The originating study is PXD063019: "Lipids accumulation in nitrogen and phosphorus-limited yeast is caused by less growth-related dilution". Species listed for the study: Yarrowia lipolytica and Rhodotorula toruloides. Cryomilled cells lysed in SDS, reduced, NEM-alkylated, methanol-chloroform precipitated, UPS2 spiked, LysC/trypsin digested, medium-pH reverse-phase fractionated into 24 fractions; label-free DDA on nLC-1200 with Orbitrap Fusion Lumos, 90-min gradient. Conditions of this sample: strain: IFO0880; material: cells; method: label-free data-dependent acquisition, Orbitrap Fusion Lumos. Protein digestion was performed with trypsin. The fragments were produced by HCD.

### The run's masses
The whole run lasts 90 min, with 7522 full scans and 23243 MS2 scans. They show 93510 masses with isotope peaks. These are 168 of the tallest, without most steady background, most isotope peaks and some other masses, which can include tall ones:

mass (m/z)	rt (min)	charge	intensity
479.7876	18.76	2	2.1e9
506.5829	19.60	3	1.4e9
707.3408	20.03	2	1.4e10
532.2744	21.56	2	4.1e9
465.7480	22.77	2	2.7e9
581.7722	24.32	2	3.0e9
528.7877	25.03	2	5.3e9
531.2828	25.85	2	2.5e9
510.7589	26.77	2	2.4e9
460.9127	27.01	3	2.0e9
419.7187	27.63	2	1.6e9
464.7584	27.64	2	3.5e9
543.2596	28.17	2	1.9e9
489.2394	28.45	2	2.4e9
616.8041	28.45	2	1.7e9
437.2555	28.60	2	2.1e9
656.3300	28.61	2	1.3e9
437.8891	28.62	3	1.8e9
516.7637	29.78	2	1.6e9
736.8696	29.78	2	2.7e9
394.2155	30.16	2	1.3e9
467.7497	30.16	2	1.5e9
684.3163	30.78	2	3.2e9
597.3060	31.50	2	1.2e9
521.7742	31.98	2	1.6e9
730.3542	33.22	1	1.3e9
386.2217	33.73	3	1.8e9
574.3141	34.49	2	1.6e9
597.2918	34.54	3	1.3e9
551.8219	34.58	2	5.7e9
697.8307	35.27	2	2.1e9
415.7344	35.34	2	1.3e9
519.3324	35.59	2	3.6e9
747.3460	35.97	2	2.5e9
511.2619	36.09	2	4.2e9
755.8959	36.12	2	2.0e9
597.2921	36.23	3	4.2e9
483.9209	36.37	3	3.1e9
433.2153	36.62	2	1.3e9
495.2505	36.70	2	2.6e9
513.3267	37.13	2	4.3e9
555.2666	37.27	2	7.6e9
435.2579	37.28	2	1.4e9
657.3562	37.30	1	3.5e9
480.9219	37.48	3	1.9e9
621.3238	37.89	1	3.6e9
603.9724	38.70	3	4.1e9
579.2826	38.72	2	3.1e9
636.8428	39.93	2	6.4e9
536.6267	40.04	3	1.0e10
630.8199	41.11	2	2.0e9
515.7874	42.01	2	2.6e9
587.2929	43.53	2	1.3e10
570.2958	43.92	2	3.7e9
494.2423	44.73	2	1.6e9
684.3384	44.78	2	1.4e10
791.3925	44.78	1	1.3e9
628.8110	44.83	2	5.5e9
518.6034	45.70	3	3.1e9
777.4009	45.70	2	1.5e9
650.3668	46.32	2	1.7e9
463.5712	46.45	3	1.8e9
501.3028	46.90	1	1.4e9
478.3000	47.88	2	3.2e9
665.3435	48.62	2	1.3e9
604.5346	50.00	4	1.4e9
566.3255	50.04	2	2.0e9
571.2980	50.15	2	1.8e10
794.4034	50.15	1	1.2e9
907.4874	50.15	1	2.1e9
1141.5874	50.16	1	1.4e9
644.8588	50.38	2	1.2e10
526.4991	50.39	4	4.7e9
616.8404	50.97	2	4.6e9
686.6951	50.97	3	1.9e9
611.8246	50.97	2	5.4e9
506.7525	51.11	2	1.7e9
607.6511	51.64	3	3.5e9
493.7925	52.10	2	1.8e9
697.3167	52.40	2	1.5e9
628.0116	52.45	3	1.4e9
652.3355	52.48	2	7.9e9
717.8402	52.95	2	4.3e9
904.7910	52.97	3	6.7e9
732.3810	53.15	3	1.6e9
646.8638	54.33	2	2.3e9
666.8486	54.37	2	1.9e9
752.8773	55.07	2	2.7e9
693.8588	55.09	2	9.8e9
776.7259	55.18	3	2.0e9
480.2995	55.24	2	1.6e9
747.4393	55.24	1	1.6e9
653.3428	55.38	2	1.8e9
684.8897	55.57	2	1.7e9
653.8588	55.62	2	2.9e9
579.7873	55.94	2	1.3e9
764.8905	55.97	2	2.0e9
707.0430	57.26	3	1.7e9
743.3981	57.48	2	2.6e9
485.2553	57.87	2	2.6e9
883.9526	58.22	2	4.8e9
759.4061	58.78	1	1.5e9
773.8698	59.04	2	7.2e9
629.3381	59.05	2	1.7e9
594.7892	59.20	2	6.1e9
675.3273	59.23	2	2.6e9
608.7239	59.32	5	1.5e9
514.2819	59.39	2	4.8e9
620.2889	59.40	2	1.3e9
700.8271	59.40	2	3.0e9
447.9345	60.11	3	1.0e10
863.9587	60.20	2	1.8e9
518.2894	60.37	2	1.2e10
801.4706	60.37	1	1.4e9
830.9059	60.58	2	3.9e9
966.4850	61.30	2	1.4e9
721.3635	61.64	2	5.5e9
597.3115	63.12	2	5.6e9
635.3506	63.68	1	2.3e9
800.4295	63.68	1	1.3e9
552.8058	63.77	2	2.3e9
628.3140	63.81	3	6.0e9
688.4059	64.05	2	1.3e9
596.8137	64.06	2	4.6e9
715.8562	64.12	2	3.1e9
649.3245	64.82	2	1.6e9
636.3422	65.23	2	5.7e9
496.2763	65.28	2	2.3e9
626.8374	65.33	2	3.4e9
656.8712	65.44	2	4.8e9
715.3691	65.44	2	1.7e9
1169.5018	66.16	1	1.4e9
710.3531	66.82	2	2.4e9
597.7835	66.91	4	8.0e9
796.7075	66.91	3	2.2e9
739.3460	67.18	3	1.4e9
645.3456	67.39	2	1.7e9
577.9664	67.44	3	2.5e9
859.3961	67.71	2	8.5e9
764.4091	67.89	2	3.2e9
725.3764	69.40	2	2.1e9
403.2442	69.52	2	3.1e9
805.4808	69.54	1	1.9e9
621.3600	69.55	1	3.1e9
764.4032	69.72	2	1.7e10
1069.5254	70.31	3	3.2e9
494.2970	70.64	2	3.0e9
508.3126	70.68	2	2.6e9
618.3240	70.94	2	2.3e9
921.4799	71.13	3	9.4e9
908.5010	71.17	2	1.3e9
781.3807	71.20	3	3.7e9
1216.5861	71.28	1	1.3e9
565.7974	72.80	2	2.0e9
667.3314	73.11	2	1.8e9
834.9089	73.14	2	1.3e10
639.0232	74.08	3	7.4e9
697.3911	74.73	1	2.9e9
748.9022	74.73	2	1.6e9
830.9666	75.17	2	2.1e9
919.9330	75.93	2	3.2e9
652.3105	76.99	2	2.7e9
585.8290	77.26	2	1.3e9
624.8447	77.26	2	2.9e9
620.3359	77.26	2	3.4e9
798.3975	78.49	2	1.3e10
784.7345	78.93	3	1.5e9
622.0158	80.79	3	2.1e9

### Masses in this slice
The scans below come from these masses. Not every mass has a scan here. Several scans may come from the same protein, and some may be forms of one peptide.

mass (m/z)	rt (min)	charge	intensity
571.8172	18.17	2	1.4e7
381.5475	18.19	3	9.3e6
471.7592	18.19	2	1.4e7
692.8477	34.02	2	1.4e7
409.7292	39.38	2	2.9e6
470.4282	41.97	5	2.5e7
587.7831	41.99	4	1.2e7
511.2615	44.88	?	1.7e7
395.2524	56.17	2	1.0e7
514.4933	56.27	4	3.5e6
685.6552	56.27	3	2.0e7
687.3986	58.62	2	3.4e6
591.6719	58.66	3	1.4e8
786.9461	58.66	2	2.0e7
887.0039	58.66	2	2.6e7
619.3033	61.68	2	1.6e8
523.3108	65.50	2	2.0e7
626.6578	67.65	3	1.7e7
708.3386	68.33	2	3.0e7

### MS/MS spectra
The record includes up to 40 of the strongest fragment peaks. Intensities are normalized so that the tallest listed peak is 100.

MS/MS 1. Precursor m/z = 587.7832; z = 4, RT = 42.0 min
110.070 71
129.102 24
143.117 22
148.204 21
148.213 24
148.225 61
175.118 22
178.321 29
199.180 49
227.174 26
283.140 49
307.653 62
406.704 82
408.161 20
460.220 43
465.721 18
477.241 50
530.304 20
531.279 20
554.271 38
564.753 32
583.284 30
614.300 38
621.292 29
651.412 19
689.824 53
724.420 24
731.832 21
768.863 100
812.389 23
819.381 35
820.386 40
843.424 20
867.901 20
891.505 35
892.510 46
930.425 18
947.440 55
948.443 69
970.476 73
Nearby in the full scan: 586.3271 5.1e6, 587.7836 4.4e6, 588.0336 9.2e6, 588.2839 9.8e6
Proposed sequence: HRDFDSLVHLSNDPTHGSASR
Posterior probability: 90%
Next best: none close
Identified fragments: 175.118 -> y1, 477.241 -> y5, 614.300 -> y6, 307.653 -> y6²⁺, 406.704 -> y8²⁺, 564.753 -> y11²⁺, 621.292 -> y12²⁺, 689.824 -> y13²⁺, 460.220 -> y13³⁺, 970.476 -> b8, 554.271 -> b9²⁺, 768.863 -> b13²⁺, 583.284 -> parent-H2O⁴⁺, 110.070 -> immonium H

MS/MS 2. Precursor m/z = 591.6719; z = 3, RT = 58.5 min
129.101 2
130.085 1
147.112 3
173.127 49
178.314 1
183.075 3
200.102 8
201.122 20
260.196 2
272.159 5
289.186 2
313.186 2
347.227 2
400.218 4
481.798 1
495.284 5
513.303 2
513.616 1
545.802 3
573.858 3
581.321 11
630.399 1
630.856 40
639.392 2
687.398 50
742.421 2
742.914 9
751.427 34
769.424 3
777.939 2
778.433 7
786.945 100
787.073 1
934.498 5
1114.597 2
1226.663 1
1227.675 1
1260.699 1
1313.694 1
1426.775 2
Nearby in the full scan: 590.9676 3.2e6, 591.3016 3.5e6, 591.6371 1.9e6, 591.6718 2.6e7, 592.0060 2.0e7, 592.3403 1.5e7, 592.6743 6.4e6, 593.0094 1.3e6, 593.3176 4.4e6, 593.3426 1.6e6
Proposed sequence: SLAQIVARPTFNQSLK
Posterior probability: 99%
Next best: none close
Identified fragments: 147.112 -> y1, 260.196 -> y2, 347.227 -> y3, 934.498 -> y8, 545.802 -> y9²⁺, 581.321 -> y10²⁺, 1260.699 -> y11, 630.856 -> y11²⁺, 687.398 -> y12²⁺, 751.427 -> y13²⁺, 786.945 -> y14²⁺, 201.122 -> b2, 272.159 -> b3, 400.218 -> b4, 513.303 -> b5, 1426.775 -> b13, 129.101 -> y1-H2O, 130.085 -> y1-NH3, 742.421 -> y13-H2O²⁺, 742.914 -> y13-NH3²⁺, 777.939 -> y14-H2O²⁺, 778.433 -> y14-NH3²⁺, 173.127 -> a2, 200.102 -> internal-AQ, 313.186 -> internal-LAQ

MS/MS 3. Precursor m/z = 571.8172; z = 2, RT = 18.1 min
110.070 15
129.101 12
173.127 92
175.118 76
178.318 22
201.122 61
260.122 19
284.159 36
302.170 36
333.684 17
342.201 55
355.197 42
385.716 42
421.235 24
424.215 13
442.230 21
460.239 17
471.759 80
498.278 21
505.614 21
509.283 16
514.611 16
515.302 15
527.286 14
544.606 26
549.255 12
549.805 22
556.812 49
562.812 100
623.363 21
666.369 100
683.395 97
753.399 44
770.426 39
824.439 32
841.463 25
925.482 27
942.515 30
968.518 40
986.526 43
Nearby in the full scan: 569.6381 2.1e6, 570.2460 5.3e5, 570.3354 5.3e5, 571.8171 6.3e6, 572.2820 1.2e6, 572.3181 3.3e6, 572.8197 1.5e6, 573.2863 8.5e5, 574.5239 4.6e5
Proposed sequence: SLTASPAPSRR
Posterior probability: 99%
Next best: none close
Identified fragments: 175.118 -> y1, 515.302 -> y4, 683.395 -> y6, 342.201 -> y6²⁺, 770.426 -> y7, 385.716 -> y7²⁺, 841.463 -> y8, 421.235 -> y8²⁺, 942.515 -> y9, 471.759 -> y9²⁺, 201.122 -> b2, 302.170 -> b3, 460.239 -> b5, 968.518 -> b10, 498.278 -> y4-NH3, 666.369 -> y6-NH3, 333.684 -> y6-NH3²⁺, 753.399 -> y7-NH3, 824.439 -> y8-NH3, 925.482 -> y9-NH3, 284.159 -> b3-H2O, 355.197 -> b4-H2O, 442.230 -> b5-H2O, 173.127 -> a2, 562.812 -> parent-H2O²⁺, 260.122 -> internal-TAS, 509.283 -> internal-PAPSR

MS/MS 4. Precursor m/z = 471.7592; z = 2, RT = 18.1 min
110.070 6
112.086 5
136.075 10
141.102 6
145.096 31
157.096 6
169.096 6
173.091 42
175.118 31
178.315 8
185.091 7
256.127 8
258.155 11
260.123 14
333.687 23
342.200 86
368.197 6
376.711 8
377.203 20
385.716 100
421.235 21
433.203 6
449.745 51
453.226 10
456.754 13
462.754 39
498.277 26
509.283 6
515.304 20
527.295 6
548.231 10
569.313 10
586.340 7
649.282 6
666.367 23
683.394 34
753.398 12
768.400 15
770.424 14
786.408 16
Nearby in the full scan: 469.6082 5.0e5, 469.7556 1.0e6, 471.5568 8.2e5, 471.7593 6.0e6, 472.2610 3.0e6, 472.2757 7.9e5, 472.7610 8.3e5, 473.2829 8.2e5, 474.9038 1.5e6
Compared with scan 3, this peptide measures about 200.12 Da lighter. The two peak together, so the shorter may have broken off the longer in the ion source. The peaks in common include scan 3's y1, y4, y6, y6²⁺, y7, y7²⁺ and y8²⁺. Moved by the same mass: that scan's b5 to 260.123 (b3 here), b10 to 768.400 (b8 here).
Proposed sequence: TASPAPSRR
Posterior probability: 99%
Next best: none close
Identified fragments: 175.118 -> y1, 515.304 -> y4, 258.155 -> y4²⁺, 586.340 -> y5, 683.394 -> y6, 342.200 -> y6²⁺, 770.424 -> y7, 385.716 -> y7²⁺, 421.235 -> y8²⁺, 173.091 -> b2, 260.123 -> b3, 768.400 -> b8, 498.277 -> y4-NH3, 569.313 -> y5-NH3, 666.367 -> y6-NH3, 333.687 -> y6-NH3²⁺, 753.398 -> y7-NH3, 376.711 -> y7-H2O²⁺, 377.203 -> y7-NH3²⁺, 145.096 -> a2, 462.754 -> parent-H2O²⁺, 141.102 -> internal-PA-CO, 157.096 -> internal-SP-CO, 169.096 -> internal-PA, 185.091 -> internal-SP, 256.127 -> internal-ASP, 509.283 -> internal-PAPSR, 112.086 -> immonium R-NH3

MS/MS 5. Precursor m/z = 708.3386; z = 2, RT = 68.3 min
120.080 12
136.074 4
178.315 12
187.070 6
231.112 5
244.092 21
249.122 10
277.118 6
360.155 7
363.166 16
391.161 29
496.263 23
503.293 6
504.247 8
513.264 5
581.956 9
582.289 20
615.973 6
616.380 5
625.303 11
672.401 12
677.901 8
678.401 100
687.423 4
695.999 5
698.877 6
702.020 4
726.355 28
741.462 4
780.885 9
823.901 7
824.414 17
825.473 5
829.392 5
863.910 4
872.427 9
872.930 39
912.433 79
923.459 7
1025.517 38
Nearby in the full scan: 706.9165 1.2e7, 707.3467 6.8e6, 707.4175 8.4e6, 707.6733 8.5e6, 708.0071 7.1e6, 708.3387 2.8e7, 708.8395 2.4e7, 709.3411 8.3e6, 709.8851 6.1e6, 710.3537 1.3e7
Proposed sequence: unassigned

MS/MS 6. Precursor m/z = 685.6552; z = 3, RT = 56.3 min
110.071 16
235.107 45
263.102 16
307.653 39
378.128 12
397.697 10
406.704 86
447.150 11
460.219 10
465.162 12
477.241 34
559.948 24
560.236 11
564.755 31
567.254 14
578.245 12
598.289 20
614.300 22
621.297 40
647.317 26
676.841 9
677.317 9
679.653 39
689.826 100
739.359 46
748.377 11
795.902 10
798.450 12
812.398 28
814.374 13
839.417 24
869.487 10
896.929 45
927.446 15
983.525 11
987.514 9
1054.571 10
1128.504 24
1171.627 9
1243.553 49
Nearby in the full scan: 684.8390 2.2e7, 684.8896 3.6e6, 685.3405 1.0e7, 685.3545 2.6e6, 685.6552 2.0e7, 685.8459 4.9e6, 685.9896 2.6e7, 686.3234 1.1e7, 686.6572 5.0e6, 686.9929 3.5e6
Compared with scan 1, this peptide measures about 293.16 Da lighter. Shared peaks include scan 1's y5, y6, y6²⁺, y8²⁺, y11²⁺, y12²⁺ and y13²⁺. Shifted by that mass: scan 1's b8 to 677.317 (b6 here).
Proposed sequence: DFDSLVHLSNDPTHGSASR
Posterior probability: 99%
Next best: none close
Identified fragments: 477.241 -> y5, 614.300 -> y6, 307.653 -> y6²⁺, 812.398 -> y8, 406.704 -> y8²⁺, 1128.504 -> y11, 564.755 -> y11²⁺, 621.297 -> y12²⁺, 689.826 -> y13²⁺, 739.359 -> y14²⁺, 795.902 -> y15²⁺, 839.417 -> y16²⁺, 559.948 -> y16³⁺, 896.929 -> y17²⁺, 598.289 -> y17³⁺, 263.102 -> b2, 378.128 -> b3, 465.162 -> b4, 578.245 -> b5, 677.317 -> b6, 814.374 -> b7, 1243.553 -> b11, 460.219 -> y5-NH3, 397.697 -> y8-H2O²⁺, 447.150 -> b4-H2O, 560.236 -> b5-H2O, 235.107 -> a2, 679.653 -> parent-H2O³⁺, 110.071 -> immonium H

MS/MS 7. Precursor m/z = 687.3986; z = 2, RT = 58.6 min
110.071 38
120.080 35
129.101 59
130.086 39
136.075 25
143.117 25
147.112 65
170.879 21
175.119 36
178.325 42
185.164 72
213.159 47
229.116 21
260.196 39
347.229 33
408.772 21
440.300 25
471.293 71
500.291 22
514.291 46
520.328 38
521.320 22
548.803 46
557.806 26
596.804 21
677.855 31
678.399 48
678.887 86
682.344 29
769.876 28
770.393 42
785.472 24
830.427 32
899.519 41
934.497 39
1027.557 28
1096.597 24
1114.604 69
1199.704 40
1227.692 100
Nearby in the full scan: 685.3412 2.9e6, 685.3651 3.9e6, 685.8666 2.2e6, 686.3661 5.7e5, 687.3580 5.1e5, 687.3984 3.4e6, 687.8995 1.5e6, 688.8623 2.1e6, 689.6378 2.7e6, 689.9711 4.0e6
Compared with scan 2, the neutral mass is about 399.21 Da lighter. Recurring here: scan 2's y1, y2, y3 and y8. Shifted by that mass: that scan's b13 to 1027.557 (b9 here).
Proposed sequence: IVARPTFNQSLK
Posterior probability: 99%
Next best: none close
Identified fragments: 147.112 -> y1, 260.196 -> y2, 347.229 -> y3, 934.497 -> y8, 213.159 -> b2, 440.300 -> b4, 785.472 -> b7, 899.519 -> b8, 1027.557 -> b9, 514.291 -> b9²⁺, 1114.604 -> b10, 557.806 -> b10²⁺, 1227.692 -> b11, 129.101 -> y1-H2O, 130.086 -> y1-NH3, 520.328 -> b5-NH3, 1096.597 -> b10-H2O, 548.803 -> b10-H2O²⁺, 185.164 -> a2, 678.399 -> parent-H2O²⁺, 678.887 -> parent-NH3²⁺, 120.080 -> immonium F

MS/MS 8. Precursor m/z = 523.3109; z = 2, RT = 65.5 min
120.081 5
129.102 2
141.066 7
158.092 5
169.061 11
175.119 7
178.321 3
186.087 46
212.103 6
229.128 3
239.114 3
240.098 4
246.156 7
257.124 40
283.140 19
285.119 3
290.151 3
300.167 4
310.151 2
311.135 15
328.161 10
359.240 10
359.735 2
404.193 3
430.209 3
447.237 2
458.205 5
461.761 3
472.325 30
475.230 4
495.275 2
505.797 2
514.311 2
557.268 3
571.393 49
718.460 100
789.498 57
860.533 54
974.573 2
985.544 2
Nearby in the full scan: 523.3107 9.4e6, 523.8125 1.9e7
Proposed sequence: ANAAFVLLAR
Posterior probability: 50%
Next best: ANAAFVILAR [50%]
These differ only by I and L, which have the same mass.
Identified fragments under the best match: 175.119 -> y1, 246.156 -> y2, 359.240 -> y3, 472.325 -> y4, 571.393 -> y5, 718.460 -> y6, 359.735 -> y6²⁺, 789.498 -> y7, 860.533 -> y8, 974.573 -> y9, 186.087 -> b2, 257.124 -> b3, 328.161 -> b4, 475.230 -> b5, 169.061 -> b2-NH3, 239.114 -> b3-H2O, 240.098 -> b3-NH3, 310.151 -> b4-H2O, 311.135 -> b4-NH3, 458.205 -> b5-NH3, 557.268 -> b6-NH3, 158.092 -> a2, 229.128 -> a3, 300.167 -> a4, 447.237 -> a5, 290.151 -> internal-AAF, 404.193 -> internal-NAAF, 120.081 -> immonium F

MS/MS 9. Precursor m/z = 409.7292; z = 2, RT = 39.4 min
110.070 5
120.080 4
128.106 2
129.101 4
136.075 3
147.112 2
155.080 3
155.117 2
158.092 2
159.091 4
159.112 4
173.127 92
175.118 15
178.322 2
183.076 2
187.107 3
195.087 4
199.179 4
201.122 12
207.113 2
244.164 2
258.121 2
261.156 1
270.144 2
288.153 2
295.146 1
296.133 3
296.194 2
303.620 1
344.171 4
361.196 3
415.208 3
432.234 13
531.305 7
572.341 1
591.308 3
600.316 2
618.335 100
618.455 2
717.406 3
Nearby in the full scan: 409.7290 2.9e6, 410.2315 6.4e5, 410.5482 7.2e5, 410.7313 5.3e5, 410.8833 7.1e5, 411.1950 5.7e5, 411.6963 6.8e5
Proposed sequence: TVSVAWR
Posterior probability: 99%
Next best: none close
Identified fragments: 175.118 -> y1, 361.196 -> y2, 432.234 -> y3, 531.305 -> y4, 618.335 -> y5, 717.406 -> y6, 201.122 -> b2, 288.153 -> b3, 158.092 -> y1-NH3, 344.171 -> y2-NH3, 415.208 -> y3-NH3, 600.316 -> y5-H2O, 270.144 -> b3-H2O, 173.127 -> a2, 159.112 -> internal-VS-CO, 187.107 -> internal-VS, 258.121 -> internal-AW, 159.091 -> immonium W

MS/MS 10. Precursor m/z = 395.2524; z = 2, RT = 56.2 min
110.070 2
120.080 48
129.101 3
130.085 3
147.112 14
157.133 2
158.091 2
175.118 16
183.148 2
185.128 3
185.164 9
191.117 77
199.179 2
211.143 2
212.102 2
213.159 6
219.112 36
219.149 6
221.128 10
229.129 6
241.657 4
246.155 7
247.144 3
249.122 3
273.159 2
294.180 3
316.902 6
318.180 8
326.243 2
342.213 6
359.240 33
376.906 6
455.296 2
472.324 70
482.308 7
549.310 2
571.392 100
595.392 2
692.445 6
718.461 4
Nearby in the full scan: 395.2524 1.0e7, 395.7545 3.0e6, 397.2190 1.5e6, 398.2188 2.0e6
Proposed sequence: AFVILAR
Posterior probability: 50%
Next best: AFVLLAR [50%]
These differ only by I and L, which have the same mass.
Identified fragments under the best match: 175.118 -> y1, 246.155 -> y2, 359.240 -> y3, 472.324 -> y4, 571.392 -> y5, 718.461 -> y6, 219.112 -> b2, 318.180 -> b3, 158.091 -> y1-NH3, 229.129 -> y2-NH3, 342.213 -> y3-NH3, 455.296 -> y4-NH3, 191.117 -> a2, 157.133 -> internal-LA-CO, 185.128 -> internal-LA, 185.164 -> internal-VI-CO, 213.159 -> internal-VI, 219.149 -> internal-FV-CO, 247.144 -> internal-FV, 326.243 -> internal-VIL, 120.080 -> immonium F

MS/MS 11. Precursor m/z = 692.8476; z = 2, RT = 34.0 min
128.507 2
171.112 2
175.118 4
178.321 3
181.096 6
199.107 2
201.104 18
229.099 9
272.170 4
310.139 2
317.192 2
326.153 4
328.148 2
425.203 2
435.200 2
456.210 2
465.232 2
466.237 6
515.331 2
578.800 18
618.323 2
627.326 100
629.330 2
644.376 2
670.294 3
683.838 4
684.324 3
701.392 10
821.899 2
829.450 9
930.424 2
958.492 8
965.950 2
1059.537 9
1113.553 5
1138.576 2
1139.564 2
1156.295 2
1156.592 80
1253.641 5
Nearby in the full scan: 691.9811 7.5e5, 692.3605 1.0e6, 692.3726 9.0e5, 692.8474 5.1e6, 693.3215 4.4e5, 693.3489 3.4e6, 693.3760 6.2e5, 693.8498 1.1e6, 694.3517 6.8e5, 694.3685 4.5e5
Proposed sequence: MPPTEQGEVVAAR
Posterior probability: 99%
Next best: none close
Identified fragments: 175.118 -> y1, 317.192 -> y3, 515.331 -> y5, 644.376 -> y6, 701.392 -> y7, 829.450 -> y8, 958.492 -> y9, 1059.537 -> y10, 1156.592 -> y11, 578.800 -> y11²⁺, 1253.641 -> y12, 627.326 -> y12²⁺, 229.099 -> b2, 326.153 -> b3, 1138.576 -> y11-H2O, 1139.564 -> y11-NH3, 618.323 -> y12-H2O²⁺, 201.104 -> a2, 683.838 -> parent-H2O²⁺, 171.112 -> internal-VA, 181.096 -> internal-PT-H2O, 199.107 -> internal-PT, 310.139 -> internal-PTE-H2O, 328.148 -> internal-PTE, 425.203 -> internal-PPTE, 456.210 -> internal-PTEQ

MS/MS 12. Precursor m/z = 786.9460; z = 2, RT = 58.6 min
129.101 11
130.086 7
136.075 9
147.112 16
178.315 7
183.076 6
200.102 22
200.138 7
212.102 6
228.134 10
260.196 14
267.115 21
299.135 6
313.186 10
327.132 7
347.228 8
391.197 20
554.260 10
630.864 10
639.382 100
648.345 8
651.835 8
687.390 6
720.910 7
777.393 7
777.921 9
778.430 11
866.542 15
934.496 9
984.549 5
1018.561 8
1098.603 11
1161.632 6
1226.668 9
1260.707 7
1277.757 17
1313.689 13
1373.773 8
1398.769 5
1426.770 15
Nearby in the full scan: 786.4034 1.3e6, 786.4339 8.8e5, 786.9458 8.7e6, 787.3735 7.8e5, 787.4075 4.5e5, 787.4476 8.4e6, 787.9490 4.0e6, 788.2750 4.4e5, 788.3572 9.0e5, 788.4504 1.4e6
Relative to scan 7, this peptide measures about 199.09 Da heavier. Recurring here: scan 7's y1, y2, y3 and y8. Shifted by that mass: scan 7's b4 to 639.382 (b6 here), b7 to 984.549 (b9 here), b8 to 1098.603 (b10 here), b9 to 1226.668 (b11 here), b10 to 1313.689 (b12 here).
Proposed sequence: AQIVARPTFNQSLK
Posterior probability: 99%
Next best: none close
Identified fragments: 147.112 -> y1, 260.196 -> y2, 347.228 -> y3, 934.496 -> y8, 1161.632 -> y10, 1260.707 -> y11, 630.864 -> y11²⁺, 1373.773 -> y12, 687.390 -> y12²⁺, 200.102 -> b2, 313.186 -> b3, 639.382 -> b6, 984.549 -> b9, 1098.603 -> b10, 1226.668 -> b11, 1313.689 -> b12, 1426.770 -> b13, 129.101 -> y1-H2O, 130.086 -> y1-NH3, 183.076 -> b2-NH3, 648.345 -> b12-H2O²⁺, 778.430 -> parent-NH3²⁺

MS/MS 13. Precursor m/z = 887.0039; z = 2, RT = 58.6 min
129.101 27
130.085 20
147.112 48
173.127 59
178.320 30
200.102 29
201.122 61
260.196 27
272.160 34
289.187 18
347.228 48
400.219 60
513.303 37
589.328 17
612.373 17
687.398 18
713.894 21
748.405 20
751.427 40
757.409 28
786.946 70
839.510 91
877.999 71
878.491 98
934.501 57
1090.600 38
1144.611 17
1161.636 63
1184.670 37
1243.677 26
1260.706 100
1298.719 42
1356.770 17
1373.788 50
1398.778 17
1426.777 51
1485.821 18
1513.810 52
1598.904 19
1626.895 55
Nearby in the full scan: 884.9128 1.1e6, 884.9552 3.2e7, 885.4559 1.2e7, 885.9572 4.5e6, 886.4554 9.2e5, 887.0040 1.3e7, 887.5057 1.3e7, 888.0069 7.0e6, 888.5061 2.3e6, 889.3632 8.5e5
The same neutral mass as scan 2, in a different charge state and at about the same time. Shared peaks include that scan's y1, y2, y3, y8, y11, y12²⁺, y13²⁺ and y14²⁺.
Proposed sequence: SLAQIVARPTFNQSLK
Posterior probability: 99%
Next best: none close
Identified fragments: 147.112 -> y1, 260.196 -> y2, 347.228 -> y3, 589.328 -> y5, 934.501 -> y8, 1090.600 -> y9, 1161.636 -> y10, 1260.706 -> y11, 1373.788 -> y12, 687.398 -> y12²⁺, 751.427 -> y13²⁺, 786.946 -> y14²⁺, 201.122 -> b2, 272.160 -> b3, 400.219 -> b4, 513.303 -> b5, 612.373 -> b6, 839.510 -> b8, 1184.670 -> b11, 1298.719 -> b12, 1426.777 -> b13, 713.894 -> b13²⁺, 1513.810 -> b14, 757.409 -> b14²⁺, 1626.895 -> b15, 129.101 -> y1-H2O, 130.085 -> y1-NH3, 1144.611 -> y10-NH3, 1243.677 -> y11-NH3, 1356.770 -> y12-NH3, 748.405 -> b14-H2O²⁺, 173.127 -> a2, 1398.778 -> a13, 1485.821 -> a14, 1598.904 -> a15, 877.999 -> parent-H2O²⁺, 878.491 -> parent-NH3²⁺, 200.102 -> internal-AQ

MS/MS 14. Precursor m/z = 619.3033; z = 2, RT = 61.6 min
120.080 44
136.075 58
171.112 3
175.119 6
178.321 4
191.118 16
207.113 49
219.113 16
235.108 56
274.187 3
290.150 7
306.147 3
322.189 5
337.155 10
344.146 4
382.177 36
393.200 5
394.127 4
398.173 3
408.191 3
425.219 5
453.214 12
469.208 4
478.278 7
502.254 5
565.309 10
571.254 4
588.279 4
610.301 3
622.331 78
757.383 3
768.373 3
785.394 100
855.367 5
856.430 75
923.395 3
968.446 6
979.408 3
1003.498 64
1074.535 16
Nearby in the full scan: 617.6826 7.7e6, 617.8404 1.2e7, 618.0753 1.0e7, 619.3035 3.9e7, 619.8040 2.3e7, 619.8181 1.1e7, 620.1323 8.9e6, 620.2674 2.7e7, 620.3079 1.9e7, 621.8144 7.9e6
Proposed sequence: YAFAYGSGVFR
Posterior probability: 99%
Next best: none close
Identified fragments: 175.119 -> y1, 322.189 -> y2, 478.278 -> y4, 565.309 -> y5, 622.331 -> y6, 785.394 -> y7, 393.200 -> y7²⁺, 856.430 -> y8, 1003.498 -> y9, 502.254 -> y9²⁺, 1074.535 -> y10, 235.108 -> b2, 382.177 -> b3, 453.214 -> b4, 768.373 -> y7-NH3, 207.113 -> a2, 425.219 -> a4, 610.301 -> parent-H2O²⁺, 191.118 -> internal-AF-CO, 219.113 -> internal-AF, 290.150 -> internal-AFA, 120.080 -> immonium F, 136.075 -> immonium Y

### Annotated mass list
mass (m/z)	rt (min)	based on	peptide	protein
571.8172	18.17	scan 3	SLTASPAPSRR	Methyltransferase type 11 (A0A2T0A711)
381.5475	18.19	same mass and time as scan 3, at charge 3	SLTASPAPSRR	Methyltransferase type 11 (A0A2T0A711)
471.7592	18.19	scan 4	TASPAPSRR	Methyltransferase type 11 (A0A2T0A711)
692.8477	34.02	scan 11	MPPTEQGEVVAAR	Methyltransferase type 11 (A0A2T0A711)
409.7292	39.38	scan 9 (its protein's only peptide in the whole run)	TVSVAWR	COX assembly mitochondrial protein (A0A0K3CDC7) (rests on one peptide)
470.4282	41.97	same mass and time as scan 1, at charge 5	HRDFDSLVHLSNDPTHGSASR	Methyltransferase type 11 (A0A2T0A711)
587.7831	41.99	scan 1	HRDFDSLVHLSNDPTHGSASR	Methyltransferase type 11 (A0A2T0A711)
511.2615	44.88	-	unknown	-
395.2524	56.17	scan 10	AFVILAR (I or L uncertain)	Alpha-1,2-mannosyltransferase (A0A0K3CPF5)
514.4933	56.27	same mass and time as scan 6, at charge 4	DFDSLVHLSNDPTHGSASR	Methyltransferase type 11 (A0A2T0A711)
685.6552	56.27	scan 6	DFDSLVHLSNDPTHGSASR	Methyltransferase type 11 (A0A2T0A711)
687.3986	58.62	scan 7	IVARPTFNQSLK	Phosphatidate cytidylyltransferase, mitochondrial (A0A0K3CN70)
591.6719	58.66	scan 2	SLAQIVARPTFNQSLK	Phosphatidate cytidylyltransferase, mitochondrial (A0A0K3CN70)
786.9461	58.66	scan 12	AQIVARPTFNQSLK	Phosphatidate cytidylyltransferase, mitochondrial (A0A0K3CN70)
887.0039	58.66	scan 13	SLAQIVARPTFNQSLK	Phosphatidate cytidylyltransferase, mitochondrial (A0A0K3CN70)
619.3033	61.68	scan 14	YAFAYGSGVFR	Phosphatidate cytidylyltransferase, mitochondrial (A0A0K3CN70)
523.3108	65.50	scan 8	ANAAFVLLAR (I or L uncertain)	Alpha-1,2-mannosyltransferase (A0A0K3CPF5)
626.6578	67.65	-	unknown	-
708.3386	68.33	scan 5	unknown	-

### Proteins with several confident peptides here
- Scans 1, 3, 4, 6 and 11: 5 peptides of Methyltransferase type 11 (AAT19DRAFT_15273, A0A2T0A711). These scans cover residues 55-65, 883-903 and 1046-1058 of its 1344 residues.
- Scans 2, 7, 12, 13 and 14: 4 peptides of Phosphatidate cytidylyltransferase, mitochondrial (FGENESH: predicted gene_15.221, A0A0K3CN70). These scans cover residues 160-170 and 467-482 of its 524 residues.
- Scans 8 and 10: 2 peptides of Alpha-1,2-mannosyltransferase (FGENESH: predicted gene_13.21, A0A0K3CPF5). These scans cover residues 94-103 of its 409 residues.